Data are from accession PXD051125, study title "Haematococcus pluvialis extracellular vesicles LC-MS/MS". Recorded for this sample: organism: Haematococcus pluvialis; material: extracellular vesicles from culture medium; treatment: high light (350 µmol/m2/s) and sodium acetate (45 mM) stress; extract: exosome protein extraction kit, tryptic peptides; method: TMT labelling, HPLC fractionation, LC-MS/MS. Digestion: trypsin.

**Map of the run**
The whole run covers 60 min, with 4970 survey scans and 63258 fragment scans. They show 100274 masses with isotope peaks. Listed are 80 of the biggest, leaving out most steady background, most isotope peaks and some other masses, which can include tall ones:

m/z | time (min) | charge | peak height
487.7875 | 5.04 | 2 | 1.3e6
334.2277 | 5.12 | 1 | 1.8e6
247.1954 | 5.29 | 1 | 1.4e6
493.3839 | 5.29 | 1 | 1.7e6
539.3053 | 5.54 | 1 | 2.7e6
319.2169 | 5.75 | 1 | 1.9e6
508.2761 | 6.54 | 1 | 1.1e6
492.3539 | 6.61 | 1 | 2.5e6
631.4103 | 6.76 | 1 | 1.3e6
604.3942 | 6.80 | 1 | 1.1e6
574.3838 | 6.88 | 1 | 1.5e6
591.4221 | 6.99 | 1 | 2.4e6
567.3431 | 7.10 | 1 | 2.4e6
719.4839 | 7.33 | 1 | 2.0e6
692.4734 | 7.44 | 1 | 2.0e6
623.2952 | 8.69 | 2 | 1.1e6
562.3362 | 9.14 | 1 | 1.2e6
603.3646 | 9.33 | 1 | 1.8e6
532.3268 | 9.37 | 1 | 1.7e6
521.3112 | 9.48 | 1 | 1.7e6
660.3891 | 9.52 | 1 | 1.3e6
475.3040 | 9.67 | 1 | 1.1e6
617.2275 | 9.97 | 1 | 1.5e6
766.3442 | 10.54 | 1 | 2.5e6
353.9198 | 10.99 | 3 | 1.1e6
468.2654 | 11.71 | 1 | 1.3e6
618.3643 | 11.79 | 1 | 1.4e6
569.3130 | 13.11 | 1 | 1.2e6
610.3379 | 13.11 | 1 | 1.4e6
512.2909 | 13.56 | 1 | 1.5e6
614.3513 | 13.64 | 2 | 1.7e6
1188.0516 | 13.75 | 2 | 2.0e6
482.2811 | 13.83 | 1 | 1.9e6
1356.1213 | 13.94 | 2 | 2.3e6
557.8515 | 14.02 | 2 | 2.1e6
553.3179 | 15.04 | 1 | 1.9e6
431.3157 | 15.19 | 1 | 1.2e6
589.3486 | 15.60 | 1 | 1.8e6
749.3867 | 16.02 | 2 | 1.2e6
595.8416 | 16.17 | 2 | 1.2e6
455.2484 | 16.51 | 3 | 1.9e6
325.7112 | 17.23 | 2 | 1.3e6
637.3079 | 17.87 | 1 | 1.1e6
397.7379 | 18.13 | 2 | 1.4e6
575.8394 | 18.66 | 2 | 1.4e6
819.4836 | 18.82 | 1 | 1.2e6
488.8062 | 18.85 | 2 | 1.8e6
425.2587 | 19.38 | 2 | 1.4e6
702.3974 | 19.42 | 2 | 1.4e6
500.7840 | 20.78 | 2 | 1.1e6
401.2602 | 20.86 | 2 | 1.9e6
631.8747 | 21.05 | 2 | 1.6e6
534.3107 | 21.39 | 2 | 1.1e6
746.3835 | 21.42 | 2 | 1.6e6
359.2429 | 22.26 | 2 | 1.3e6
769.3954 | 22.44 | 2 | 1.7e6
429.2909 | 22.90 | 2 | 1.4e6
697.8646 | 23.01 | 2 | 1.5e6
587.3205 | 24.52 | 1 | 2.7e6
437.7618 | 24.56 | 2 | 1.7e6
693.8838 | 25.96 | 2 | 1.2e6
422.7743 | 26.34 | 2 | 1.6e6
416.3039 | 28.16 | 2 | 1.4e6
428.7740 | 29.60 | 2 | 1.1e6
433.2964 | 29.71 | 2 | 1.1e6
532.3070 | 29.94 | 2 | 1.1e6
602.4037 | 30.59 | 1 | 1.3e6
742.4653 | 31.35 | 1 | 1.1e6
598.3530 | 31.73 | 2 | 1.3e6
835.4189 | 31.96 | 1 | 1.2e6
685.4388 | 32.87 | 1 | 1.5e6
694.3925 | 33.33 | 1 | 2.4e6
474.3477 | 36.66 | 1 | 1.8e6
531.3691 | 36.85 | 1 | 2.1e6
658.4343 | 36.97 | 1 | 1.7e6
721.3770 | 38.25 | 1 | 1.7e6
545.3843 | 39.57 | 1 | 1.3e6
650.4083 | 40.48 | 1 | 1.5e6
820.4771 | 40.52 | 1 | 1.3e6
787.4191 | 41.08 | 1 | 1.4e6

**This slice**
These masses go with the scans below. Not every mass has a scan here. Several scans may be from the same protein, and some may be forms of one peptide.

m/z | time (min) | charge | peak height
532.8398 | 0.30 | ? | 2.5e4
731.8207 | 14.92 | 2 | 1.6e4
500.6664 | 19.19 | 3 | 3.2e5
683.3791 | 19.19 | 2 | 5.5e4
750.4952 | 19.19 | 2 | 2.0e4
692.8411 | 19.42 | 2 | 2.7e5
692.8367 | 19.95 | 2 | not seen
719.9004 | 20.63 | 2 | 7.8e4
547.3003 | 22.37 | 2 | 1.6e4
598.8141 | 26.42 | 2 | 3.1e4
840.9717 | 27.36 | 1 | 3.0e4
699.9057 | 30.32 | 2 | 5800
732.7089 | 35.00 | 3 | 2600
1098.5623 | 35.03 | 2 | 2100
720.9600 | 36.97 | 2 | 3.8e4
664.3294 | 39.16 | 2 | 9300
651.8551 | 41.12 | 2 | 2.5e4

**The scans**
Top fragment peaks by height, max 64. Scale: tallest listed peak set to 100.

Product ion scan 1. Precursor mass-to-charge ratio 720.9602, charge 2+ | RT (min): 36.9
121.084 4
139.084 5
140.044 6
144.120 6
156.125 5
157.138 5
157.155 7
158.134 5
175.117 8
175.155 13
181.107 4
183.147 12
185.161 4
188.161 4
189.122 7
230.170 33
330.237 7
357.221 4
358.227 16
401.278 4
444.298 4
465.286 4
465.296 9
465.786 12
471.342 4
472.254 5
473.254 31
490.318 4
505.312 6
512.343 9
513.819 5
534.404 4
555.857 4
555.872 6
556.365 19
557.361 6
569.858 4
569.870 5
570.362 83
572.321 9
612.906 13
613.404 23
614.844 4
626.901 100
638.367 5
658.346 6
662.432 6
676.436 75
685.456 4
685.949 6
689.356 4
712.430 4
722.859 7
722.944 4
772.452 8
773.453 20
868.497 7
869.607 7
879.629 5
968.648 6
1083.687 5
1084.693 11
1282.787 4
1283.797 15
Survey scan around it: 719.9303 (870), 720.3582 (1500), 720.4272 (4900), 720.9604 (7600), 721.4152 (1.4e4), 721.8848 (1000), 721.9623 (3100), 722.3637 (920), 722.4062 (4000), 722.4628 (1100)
Likeliest peptide: (+229.16)-QDVK(+229.16)PIIVA [confident]
Source protein: Sugar nucleotide transporter (HaLaN_03236, A0A699YN15, Haematococcus lacustris)
Matched peaks: 189.122 y(2); 230.170 cleaved tag; 330.237 a(1); 358.227 b(1); 465.296 b(4)^2; 473.254 b(2); 505.312 b(5)-NH3^2; 512.343 y(5); 513.819 b(5)^2; 570.362 b(6)^2; 572.321 b(3); 626.901 b(7)^2; 676.436 b(8)^2; 869.607 y(6); 1083.687 y(8)

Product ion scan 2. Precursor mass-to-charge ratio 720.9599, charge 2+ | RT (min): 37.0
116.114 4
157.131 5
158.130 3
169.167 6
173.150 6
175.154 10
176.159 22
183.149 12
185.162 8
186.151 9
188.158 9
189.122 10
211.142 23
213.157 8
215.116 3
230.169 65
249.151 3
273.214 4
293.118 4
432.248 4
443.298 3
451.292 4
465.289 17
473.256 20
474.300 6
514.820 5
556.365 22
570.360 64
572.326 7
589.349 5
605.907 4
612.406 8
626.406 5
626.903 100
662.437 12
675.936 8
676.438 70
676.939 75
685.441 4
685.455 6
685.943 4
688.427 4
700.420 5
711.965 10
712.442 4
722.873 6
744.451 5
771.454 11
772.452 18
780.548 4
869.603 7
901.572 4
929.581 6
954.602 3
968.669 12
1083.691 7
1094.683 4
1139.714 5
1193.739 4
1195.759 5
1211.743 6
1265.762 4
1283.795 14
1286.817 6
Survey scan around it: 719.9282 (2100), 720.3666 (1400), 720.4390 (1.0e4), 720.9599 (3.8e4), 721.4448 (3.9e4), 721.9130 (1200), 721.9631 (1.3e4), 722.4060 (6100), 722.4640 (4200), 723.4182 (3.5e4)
Same precursor as scan 1 and at about the same time. The peaks in common include that scan's b(3), b(4)^2, b(6)^2, b(7)^2, b(8)^2, y(2), y(6) and y(8).
Likeliest peptide: (+229.16)-QDVK(+229.16)PIIVA [confident]
Source protein: Sugar nucleotide transporter (HaLaN_03236, A0A699YN15, Haematococcus lacustris)
Matched peaks: 183.149 internal-PI-CO; 185.162 internal-IV-CO; 189.122 y(2); 211.142 internal-PI; 213.157 internal-IV; 230.169 cleaved tag; 465.289 b(4)^2; 473.256 b(2); 570.360 b(6)^2; 572.326 b(3); 626.903 b(7)^2; 676.438 b(8)^2; 676.939 b(8)^2 isotope; 711.965 parent-H2O^2; 712.442 parent-NH3^2; 869.603 y(6); 929.581 b(4); 968.669 y(7); 1083.691 y(8); 1139.714 b(6)

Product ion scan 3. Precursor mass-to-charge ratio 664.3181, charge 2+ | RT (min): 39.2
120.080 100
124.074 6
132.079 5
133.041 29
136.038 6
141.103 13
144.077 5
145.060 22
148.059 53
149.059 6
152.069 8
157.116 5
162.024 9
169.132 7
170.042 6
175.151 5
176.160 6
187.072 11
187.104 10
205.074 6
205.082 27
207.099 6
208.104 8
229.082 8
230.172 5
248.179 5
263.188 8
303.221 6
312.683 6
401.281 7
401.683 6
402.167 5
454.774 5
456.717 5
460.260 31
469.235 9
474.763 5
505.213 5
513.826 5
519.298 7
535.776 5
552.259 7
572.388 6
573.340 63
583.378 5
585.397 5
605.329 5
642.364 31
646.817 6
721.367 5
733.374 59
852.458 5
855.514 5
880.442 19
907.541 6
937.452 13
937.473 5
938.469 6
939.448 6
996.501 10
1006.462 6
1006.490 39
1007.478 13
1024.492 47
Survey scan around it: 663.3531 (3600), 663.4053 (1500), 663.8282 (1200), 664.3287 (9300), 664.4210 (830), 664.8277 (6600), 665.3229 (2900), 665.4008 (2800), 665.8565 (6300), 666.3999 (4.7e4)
Likeliest peptide: (+229.16)-TEIC(+57.02)FGSVGE [confident]
Source protein: Sedoheptulose-1,7-bisphosphatase, chloroplastic (HaLaN_14227, A0A699Z7J8, Haematococcus lacustris)
Matched peaks: 120.080 immonium F; 133.041 immonium C(cam); 145.060 internal-GS; 148.059 y(1); 187.072 y(2)-H2O; 205.082 y(2); 230.172 cleaved tag; 303.221 a(1); 460.260 b(2); 573.340 b(3); 733.374 b(4); 880.442 b(5); 937.473 b(6); 938.469 b(6) isotope; 996.501 a(7); 1006.490 b(7)-H2O; 1024.492 b(7)

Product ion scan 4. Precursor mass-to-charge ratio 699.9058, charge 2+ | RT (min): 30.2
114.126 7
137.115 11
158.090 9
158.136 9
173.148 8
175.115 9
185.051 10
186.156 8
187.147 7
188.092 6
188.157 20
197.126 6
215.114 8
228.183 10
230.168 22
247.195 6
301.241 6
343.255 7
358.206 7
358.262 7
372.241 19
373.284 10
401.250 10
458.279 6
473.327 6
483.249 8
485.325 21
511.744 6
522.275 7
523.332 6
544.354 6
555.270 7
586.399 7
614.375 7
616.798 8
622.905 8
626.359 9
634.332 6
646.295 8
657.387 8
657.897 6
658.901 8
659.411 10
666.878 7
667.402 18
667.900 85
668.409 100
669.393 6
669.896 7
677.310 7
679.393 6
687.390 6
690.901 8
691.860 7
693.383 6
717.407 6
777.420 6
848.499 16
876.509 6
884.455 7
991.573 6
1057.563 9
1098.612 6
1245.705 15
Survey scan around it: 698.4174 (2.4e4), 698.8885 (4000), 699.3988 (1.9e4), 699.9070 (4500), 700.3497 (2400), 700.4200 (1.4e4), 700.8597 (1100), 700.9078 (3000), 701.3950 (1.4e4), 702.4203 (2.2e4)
Likeliest peptide: (+229.16)-AAIEYVM(+15.99)K(+229.16) [likely]
Source protein: Uncharacterized protein (HaLaN_12981, A0A699Z4Q0, Haematococcus lacustris), if the peptide is right
Matched peaks: 230.168 cleaved tag; 358.262 y(1)-H2O; 372.241 b(2); 485.325 b(3); 614.375 b(4); 690.901 parent-H2O^2; 777.420 b(5); 876.509 b(6); 1098.612 y(7)

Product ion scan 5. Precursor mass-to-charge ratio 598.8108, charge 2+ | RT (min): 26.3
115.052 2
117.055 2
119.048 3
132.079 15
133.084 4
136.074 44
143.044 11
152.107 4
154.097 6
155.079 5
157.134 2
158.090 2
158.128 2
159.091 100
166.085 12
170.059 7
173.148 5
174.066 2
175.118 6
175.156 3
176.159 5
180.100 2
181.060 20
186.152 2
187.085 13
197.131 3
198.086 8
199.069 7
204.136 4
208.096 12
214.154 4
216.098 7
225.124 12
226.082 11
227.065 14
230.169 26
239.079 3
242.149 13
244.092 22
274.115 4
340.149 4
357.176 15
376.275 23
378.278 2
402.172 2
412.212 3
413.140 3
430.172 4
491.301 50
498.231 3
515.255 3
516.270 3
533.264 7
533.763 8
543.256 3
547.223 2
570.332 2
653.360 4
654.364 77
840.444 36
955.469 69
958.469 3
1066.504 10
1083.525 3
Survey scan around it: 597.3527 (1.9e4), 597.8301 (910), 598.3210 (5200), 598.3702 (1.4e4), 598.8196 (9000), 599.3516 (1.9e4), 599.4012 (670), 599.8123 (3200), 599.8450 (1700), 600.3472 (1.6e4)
Likeliest peptide: IQDWYDK(+229.16) [confident]
Source protein: Keratin, type I cytoskeletal 9 (KRT9, P35527, Homo sapiens) (or a close relative), a common contaminant
Matched peaks: 136.074 immonium Y; 159.091 immonium W; 214.154 a(2); 216.098 internal-QD-CO; 225.124 b(2)-NH3; 230.169 cleaved tag; 242.149 b(2); 244.092 internal-QD; 340.149 b(3)-NH3; 357.176 b(3); 376.275 y(1); 412.212 y(4)-NH3^2; 430.172 internal-QDW; 491.301 y(2); 533.264 y(6)-H2O^2; 533.763 y(6)-H2O^2 isotope; 543.256 b(4); 654.364 y(3); 840.444 y(4); 955.469 y(5); 1066.504 y(6)-NH3; 1083.525 y(6)

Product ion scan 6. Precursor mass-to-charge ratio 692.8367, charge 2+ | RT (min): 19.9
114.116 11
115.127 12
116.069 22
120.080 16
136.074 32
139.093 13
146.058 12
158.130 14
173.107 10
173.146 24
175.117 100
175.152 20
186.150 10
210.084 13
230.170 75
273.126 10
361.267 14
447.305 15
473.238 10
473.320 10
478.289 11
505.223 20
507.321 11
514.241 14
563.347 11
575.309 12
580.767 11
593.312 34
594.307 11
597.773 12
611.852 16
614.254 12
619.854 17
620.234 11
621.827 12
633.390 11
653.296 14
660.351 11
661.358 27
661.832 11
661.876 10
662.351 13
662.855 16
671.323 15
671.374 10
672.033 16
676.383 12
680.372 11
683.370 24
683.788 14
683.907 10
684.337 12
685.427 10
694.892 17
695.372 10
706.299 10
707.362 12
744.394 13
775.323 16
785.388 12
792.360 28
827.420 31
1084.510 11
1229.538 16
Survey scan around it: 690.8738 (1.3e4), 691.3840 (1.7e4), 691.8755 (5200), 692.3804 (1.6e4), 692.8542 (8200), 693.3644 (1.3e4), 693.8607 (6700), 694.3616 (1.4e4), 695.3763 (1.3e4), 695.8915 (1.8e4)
Likeliest peptide: (+229.16)-TFDNPNYER [probable]
Source protein: Sedoheptulose-1,7-bisphosphatase, chloroplastic (HaLaN_14227, A0A699Z7J8, Haematococcus lacustris)
Matched peaks: 120.080 immonium F; 136.074 immonium Y; 175.117 y(1); 230.170 cleaved tag; 478.289 b(2); 575.309 b(3)-H2O; 593.312 b(3); 684.337 parent-NH3^2; 707.362 b(4); 775.323 y(6)-NH3; 792.360 y(6)

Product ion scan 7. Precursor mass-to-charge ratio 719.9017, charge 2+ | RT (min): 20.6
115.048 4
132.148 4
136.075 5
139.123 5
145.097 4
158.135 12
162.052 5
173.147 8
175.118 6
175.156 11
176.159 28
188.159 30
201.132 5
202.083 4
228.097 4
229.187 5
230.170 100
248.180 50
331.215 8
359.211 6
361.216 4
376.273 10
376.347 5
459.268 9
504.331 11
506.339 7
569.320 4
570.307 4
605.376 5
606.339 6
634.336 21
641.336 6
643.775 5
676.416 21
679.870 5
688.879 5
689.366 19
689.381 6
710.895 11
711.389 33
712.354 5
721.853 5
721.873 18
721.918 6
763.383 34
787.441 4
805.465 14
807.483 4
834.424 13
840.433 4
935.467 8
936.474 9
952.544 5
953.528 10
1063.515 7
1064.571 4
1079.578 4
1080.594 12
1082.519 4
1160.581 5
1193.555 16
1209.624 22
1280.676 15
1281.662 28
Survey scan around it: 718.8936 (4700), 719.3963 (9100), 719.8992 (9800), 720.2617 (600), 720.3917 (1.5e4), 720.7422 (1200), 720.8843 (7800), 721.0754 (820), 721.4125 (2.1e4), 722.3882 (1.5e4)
Likeliest peptide: (+229.16)-EQFEATQK(+229.16) [confident]
Source protein: Importin subunit alpha (HaLaN_05616, A0A699YLW7, Haematococcus lacustris)
Matched peaks: 230.170 cleaved tag; 331.215 a(1); 359.211 b(1); 376.273 y(1); 459.268 a(2); 504.331 y(2); 605.376 y(3); 606.339 a(3); 634.336 b(3); 676.416 y(4); 710.895 parent-H2O^2; 711.389 parent-NH3^2; 763.383 b(4); 787.441 y(5)-H2O; 805.465 y(5); 834.424 b(5); 935.467 b(6); 936.474 b(6) isotope; 952.544 y(6); 1063.515 b(7); 1080.594 y(7)

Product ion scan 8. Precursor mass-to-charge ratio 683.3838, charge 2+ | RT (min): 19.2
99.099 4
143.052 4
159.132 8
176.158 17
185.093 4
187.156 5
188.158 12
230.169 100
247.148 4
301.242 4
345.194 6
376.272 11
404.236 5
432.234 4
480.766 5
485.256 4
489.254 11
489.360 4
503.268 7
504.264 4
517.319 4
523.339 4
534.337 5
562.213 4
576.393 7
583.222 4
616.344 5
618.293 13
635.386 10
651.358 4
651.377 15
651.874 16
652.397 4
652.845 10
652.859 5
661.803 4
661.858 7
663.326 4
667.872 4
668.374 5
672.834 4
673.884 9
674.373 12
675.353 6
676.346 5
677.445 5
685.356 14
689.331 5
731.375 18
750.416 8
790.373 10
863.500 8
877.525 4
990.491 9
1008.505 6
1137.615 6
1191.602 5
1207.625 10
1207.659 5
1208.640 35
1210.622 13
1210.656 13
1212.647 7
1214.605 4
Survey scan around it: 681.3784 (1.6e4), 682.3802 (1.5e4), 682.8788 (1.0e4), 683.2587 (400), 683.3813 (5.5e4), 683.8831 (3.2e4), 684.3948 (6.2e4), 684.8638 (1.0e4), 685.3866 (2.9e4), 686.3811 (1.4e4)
Likeliest peptide: (+229.16)-SGDEATSLK(+229.16) [confident]
Source protein: Heat shock protein 90 (HaLaN_09850, A0A699YUH6, Haematococcus lacustris)
Matched peaks: 230.169 cleaved tag; 376.272 y(1); 489.254 b(3); 489.360 y(2); 576.393 y(3); 618.293 b(4); 674.373 parent-H2O^2; 677.445 y(4); 689.331 b(5); 790.373 b(6); 877.525 y(6); 990.491 b(8)

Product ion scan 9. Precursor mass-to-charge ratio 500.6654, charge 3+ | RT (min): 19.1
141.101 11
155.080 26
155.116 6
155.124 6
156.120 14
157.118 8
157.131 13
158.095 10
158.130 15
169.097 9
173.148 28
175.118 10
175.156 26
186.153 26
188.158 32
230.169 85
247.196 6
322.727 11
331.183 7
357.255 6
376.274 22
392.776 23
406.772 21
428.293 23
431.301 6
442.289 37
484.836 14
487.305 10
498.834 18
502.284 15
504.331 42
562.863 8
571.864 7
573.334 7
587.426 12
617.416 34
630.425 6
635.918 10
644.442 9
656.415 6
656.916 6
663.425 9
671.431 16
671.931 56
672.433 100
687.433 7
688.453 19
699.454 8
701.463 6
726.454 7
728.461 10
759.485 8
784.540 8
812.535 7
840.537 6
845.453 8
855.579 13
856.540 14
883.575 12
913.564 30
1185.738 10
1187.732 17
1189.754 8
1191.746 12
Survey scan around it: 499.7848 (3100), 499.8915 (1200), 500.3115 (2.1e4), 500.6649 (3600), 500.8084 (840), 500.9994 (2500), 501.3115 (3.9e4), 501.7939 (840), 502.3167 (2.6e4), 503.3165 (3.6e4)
Likeliest peptide: (+229.16)-K(+229.16)GPAAIQK(+229.16) [confident]
Source protein: Keratin, type I cytoskeletal 9 (KRT9, P35527, Homo sapiens) (or a close relative), a common contaminant
Matched peaks: 230.169 cleaved tag; 322.727 b(2)^2; 376.274 y(1); 406.772 b(4)^2; 442.289 b(5)^2; 487.305 y(2)-NH3; 498.834 b(6)^2; 504.331 y(2); 562.863 b(7)^2; 587.426 b(1); 617.416 y(3); 644.442 b(2); 671.431 y(4)-NH3; 688.453 y(4); 759.485 y(5); 784.540 a(4); 812.535 b(4); 855.579 a(5); 856.540 y(6); 883.575 b(5); 913.564 y(7)

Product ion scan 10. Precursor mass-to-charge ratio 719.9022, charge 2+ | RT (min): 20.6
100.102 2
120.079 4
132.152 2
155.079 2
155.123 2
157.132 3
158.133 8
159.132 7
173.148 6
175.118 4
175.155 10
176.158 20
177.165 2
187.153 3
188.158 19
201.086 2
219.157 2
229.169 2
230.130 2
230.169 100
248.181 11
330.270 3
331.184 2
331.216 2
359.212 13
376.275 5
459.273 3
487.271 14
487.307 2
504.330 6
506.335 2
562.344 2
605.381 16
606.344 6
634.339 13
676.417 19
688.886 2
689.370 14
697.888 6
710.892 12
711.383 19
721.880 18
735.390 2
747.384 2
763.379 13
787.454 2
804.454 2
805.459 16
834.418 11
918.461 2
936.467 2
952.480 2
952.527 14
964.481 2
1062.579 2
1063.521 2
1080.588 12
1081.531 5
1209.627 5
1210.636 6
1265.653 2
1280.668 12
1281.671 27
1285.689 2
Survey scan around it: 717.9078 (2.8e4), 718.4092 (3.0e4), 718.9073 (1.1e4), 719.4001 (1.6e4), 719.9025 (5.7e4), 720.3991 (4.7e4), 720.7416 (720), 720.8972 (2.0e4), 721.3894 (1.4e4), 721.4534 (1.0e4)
Same precursor as scan 7 and at about the same time. Shared peaks include that scan's b(7), y(1), y(2), y(3), y(4), y(5), y(6) and y(7).
Likeliest peptide: (+229.16)-EQFEATQK(+229.16) [confident]
Source protein: Importin subunit alpha (HaLaN_05616, A0A699YLW7, Haematococcus lacustris)
Matched peaks: 120.079 immonium F; 230.169 cleaved tag; 331.216 a(1); 359.212 b(1); 376.275 y(1); 459.273 a(2); 487.271 b(2); 487.307 y(2)-NH3; 504.330 y(2); 605.381 y(3); 606.344 a(3); 634.339 b(3); 676.417 y(4); 710.892 parent-H2O^2; 711.383 parent-NH3^2; 735.390 a(4); 763.379 b(4); 787.454 y(5)-H2O; 805.459 y(5); 834.418 b(5); 952.527 y(6); 1062.579 y(7)-H2O; 1063.521 b(7); 1080.588 y(7)

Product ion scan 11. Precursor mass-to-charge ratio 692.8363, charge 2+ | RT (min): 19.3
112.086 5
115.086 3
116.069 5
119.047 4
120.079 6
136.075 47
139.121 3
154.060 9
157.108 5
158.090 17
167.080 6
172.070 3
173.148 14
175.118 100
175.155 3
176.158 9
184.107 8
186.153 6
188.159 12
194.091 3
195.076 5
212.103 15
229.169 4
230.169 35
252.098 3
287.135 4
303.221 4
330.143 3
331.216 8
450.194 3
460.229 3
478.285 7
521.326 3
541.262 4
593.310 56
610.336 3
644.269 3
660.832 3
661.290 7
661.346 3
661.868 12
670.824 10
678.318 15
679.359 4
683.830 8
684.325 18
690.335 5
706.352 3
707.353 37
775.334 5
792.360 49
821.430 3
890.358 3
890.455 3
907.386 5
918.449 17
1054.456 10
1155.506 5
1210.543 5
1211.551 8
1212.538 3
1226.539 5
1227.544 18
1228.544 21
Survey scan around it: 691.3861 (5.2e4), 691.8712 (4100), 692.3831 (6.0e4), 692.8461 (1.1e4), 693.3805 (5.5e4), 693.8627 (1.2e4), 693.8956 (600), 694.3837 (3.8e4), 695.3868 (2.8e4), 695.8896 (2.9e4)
Same precursor as scan 6. Shared peaks include scan 6's b(2), b(3), b(4), y(1) and y(6).
Likeliest peptide: (+229.16)-TFDNPNYER [confident]
Source protein: Sedoheptulose-1,7-bisphosphatase, chloroplastic (HaLaN_14227, A0A699Z7J8, Haematococcus lacustris)
Matched peaks: 112.086 immonium R-NH3; 120.079 immonium F; 136.075 immonium Y; 157.108 y(1)-H2O; 158.090 y(1)-NH3; 175.118 y(1); 184.107 internal-NP-CO; 212.103 internal-NP; 230.169 cleaved tag; 287.135 y(2)-NH3; 303.221 a(1); 331.216 b(1); 450.194 y(3)-NH3; 478.285 b(2); 593.310 b(3); 661.290 y(5)-NH3; 678.318 y(5); 679.359 a(4); 683.830 parent-H2O^2; 684.325 parent-NH3^2; 707.353 b(4); 775.334 y(6)-NH3; 792.360 y(6); 890.358 y(7)-NH3; 890.455 a(6); 907.386 y(7); 918.449 b(6); 1054.456 y(8); 1210.543 b(8); 1211.551 b(8) isotope

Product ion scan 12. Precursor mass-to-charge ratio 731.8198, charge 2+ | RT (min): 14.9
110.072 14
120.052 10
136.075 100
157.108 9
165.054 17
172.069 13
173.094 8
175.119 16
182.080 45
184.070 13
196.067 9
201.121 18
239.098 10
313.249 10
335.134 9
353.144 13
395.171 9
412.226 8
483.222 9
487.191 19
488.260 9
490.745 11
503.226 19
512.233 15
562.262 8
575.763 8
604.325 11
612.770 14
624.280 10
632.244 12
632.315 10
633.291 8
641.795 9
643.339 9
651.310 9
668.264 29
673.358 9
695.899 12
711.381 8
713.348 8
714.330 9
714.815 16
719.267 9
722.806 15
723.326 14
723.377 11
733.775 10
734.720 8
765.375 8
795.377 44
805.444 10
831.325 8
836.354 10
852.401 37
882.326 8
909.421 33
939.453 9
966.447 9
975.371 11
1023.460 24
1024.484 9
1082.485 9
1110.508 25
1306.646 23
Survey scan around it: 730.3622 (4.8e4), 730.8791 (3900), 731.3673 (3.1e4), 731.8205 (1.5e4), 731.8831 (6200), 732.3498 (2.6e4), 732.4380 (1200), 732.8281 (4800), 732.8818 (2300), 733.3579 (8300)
Likeliest peptide: (+229.16)-GGSGGSYGGGGSGGGY [confident]
Source protein: Keratin, type I cytoskeletal 9 (KRT9, P35527, Homo sapiens) (or a close relative), a common contaminant
Matched peaks: 136.075 immonium Y; 182.080 y(1); 335.134 y(4)-H2O; 353.144 y(4); 488.260 b(4); 604.325 a(6); 632.315 b(6); 668.264 y(9); 722.806 parent-H2O^2; 795.377 b(7); 831.325 y(10); 852.401 b(8); 909.421 b(9); 966.447 b(10); 975.371 y(12); 1023.460 b(11); 1110.508 b(12)

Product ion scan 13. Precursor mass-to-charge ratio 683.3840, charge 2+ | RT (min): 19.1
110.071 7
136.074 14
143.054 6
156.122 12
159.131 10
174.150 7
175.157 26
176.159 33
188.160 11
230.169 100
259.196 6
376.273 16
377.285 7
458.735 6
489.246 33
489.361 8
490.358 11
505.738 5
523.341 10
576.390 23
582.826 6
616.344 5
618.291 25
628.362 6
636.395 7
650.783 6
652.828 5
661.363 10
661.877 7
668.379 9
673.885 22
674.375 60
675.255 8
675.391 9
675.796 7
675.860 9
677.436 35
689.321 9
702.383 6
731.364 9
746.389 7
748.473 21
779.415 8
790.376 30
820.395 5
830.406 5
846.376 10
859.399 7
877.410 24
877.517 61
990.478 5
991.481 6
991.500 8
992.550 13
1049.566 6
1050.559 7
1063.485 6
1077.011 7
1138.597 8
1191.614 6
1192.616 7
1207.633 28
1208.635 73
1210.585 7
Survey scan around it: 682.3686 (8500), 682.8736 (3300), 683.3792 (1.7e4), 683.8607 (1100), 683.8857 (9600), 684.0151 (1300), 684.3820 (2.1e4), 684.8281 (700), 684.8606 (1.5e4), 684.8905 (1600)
The same precursor as scan 8 and at about the same time. The peaks in common include scan 8's b(5), b(6), b(8), y(1), y(2), y(3), y(4) and y(6).
Likeliest peptide: (+229.16)-SGDEATSLK(+229.16) [confident]
Source protein: Heat shock protein 90 (HaLaN_09850, A0A699YUH6, Haematococcus lacustris)
Matched peaks: 230.169 cleaved tag; 376.273 y(1); 489.246 b(3); 489.361 y(2); 576.390 y(3); 618.291 b(4); 674.375 parent-H2O^2; 677.436 y(4); 689.321 b(5); 748.473 y(5); 790.376 b(6); 859.399 b(7)-H2O; 877.410 b(7); 877.517 y(6); 990.478 b(8); 991.481 b(8) isotope; 992.550 y(7); 1049.566 y(8)

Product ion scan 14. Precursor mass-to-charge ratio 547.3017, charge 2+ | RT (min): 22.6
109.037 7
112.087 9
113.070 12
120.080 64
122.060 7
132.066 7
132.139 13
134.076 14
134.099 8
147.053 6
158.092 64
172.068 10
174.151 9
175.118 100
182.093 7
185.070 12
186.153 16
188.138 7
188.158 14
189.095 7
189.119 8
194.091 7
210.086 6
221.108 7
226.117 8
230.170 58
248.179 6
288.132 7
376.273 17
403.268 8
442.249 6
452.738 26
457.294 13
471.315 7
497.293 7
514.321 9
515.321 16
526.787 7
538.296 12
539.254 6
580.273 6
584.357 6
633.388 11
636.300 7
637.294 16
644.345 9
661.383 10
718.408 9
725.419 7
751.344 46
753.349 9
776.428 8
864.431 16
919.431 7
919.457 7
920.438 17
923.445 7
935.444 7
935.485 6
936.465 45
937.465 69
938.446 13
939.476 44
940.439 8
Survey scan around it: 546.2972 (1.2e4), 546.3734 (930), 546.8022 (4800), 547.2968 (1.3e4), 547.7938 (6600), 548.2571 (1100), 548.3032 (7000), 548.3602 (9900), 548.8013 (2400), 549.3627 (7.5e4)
Likeliest peptide: (+229.16)-LGGGFGGGSR [confident]
Source protein: Keratin, type I cytoskeletal 9 (KRT9, P35527, Homo sapiens) (or a close relative), a common contaminant
Matched peaks: 112.087 immonium R-NH3; 120.080 immonium F; 158.092 y(1)-NH3; 175.118 y(1); 230.170 cleaved tag; 457.294 b(3); 514.321 b(4); 538.296 parent-H2O^2; 580.273 y(6); 633.388 a(5); 637.294 y(7); 661.383 b(5); 718.408 b(6); 751.344 y(9)

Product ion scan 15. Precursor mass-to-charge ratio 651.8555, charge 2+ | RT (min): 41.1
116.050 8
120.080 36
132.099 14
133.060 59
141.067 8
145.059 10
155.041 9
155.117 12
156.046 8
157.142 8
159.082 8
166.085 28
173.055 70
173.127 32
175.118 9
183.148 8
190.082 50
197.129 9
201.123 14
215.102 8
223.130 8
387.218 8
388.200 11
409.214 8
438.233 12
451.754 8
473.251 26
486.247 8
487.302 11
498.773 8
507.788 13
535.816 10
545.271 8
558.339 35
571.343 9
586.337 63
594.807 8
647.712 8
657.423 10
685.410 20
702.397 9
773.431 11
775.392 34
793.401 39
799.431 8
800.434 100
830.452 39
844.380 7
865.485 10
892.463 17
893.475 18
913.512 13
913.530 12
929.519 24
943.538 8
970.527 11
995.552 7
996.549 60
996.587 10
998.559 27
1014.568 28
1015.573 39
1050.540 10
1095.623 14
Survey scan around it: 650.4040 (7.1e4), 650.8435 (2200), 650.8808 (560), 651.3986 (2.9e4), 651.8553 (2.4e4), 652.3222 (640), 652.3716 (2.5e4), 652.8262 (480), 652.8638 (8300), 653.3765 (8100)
Likeliest peptide: (+229.16)-DQIVDLTVGN [confident]
Source protein: Keratin, type I cytoskeletal 9 (KRT9, P35527, Homo sapiens) (or a close relative), a common contaminant
Matched peaks: 133.060 y(1); 173.055 y(2)-NH3; 173.127 internal-TV-CO; 190.082 y(2); 201.123 internal-TV; 215.102 internal-VD; 473.251 b(2); 486.247 y(5)-NH3; 558.339 a(3); 586.337 b(3); 685.410 b(4); 800.434 b(5); 830.452 y(8); 913.512 b(6); 996.549 b(7)-H2O; 1014.568 b(7); 1095.623 b(8)-H2O

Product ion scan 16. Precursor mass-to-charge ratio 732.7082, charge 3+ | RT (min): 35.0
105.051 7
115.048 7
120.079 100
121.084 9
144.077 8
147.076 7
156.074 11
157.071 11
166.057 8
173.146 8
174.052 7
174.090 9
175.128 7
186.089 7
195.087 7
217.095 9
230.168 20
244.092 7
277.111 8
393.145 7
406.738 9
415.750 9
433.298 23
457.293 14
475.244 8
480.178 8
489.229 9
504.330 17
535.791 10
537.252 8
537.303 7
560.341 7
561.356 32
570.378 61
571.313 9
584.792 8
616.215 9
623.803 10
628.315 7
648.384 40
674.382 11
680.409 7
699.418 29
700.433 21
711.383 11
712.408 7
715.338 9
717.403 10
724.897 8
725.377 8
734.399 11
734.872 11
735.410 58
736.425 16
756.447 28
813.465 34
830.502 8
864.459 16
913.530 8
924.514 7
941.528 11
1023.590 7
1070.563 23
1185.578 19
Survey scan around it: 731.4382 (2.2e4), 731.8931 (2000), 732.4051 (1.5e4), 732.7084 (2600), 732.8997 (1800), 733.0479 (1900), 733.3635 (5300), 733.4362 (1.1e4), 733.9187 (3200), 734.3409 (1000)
Likeliest peptide: (+229.16)-NLLEGGQEDFESSGAGK(+229.16) [confident]
Source protein: Keratin, type I cytoskeletal 9 (KRT9, P35527, Homo sapiens) (or a close relative), a common contaminant
Matched peaks: 120.079 immonium F; 121.084 immonium F isotope; 230.168 cleaved tag; 244.092 internal-EGG; 433.298 y(2); 457.293 b(2); 504.330 y(3); 561.356 y(4); 570.378 b(3); 628.315 y(10)^2; 648.384 y(5); 699.418 b(4); 717.403 y(6)-H2O; 735.410 y(6); 756.447 b(5); 813.465 b(6); 864.459 y(7); 913.530 a(7); 924.514 b(7)-NH3; 941.528 b(7); 1070.563 b(8); 1185.578 b(9)

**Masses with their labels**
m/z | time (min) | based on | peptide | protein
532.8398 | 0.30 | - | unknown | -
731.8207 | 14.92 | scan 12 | (+229.16)-GGSGGSYGGGGSGGGY | KRT9 of Homo sapiens (or a close relative), a contaminant
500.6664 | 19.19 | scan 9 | (+229.16)-K(+229.16)GPAAIQK(+229.16) | KRT9 of Homo sapiens (or a close relative), a contaminant
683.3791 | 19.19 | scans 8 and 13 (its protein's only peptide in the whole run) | (+229.16)-SGDEATSLK(+229.16) | Heat shock protein 90 (A0A699YUH6) (rests on one peptide)
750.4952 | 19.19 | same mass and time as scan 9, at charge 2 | (+229.16)-K(+229.16)GPAAIQK(+229.16) | KRT9 of Homo sapiens (or a close relative), a contaminant
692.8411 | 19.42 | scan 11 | (+229.16)-TFDNPNYER | Sedoheptulose-1,7-bisphosphatase, chloroplastic (A0A699Z7J8)
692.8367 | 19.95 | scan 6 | (+229.16)-TFDNPNYER | Sedoheptulose-1,7-bisphosphatase, chloroplastic (A0A699Z7J8)
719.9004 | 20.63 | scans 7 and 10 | (+229.16)-EQFEATQK(+229.16) | Importin subunit alpha (A0A699YLW7)
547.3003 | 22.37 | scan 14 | (+229.16)-LGGGFGGGSR | KRT9 of Homo sapiens (or a close relative), a contaminant
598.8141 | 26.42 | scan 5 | IQDWYDK(+229.16) | KRT9 of Homo sapiens (or a close relative), a contaminant
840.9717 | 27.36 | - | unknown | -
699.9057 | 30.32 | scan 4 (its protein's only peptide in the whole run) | (+229.16)-AAIEYVM(+15.99)K(+229.16) (uncertain) | Uncharacterized protein (A0A699Z4Q0), if the peptide is right (rests on one peptide)
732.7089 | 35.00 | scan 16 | (+229.16)-NLLEGGQEDFESSGAGK(+229.16) | KRT9 of Homo sapiens (or a close relative), a contaminant
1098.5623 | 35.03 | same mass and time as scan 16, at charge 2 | (+229.16)-NLLEGGQEDFESSGAGK(+229.16) | KRT9 of Homo sapiens (or a close relative), a contaminant
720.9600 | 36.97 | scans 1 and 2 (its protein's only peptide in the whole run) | (+229.16)-QDVK(+229.16)PIIVA | Sugar nucleotide transporter (A0A699YN15) (rests on one peptide)
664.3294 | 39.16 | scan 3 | (+229.16)-TEIC(+57.02)FGSVGE | Sedoheptulose-1,7-bisphosphatase, chloroplastic (A0A699Z7J8)
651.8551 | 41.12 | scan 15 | (+229.16)-DQIVDLTVGN | KRT9 of Homo sapiens (or a close relative), a contaminant

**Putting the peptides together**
- Scans 3, 6 and 11: 2 peptides of Sedoheptulose-1,7-bisphosphatase, chloroplastic (HaLaN_14227, A0A699Z7J8, Haematococcus lacustris). These scans cover residues 177-185 and 271-280 of its 300 residues.
- Scans 5, 9, 12, 14, 15 and 16: 6 peptides of Keratin, type I cytoskeletal 9 (KRT9, P35527, Homo sapiens), a common contaminant. These scans cover residues 86-95, 185-199, 213-222, 456-472 and 491-506 of its 623 residues.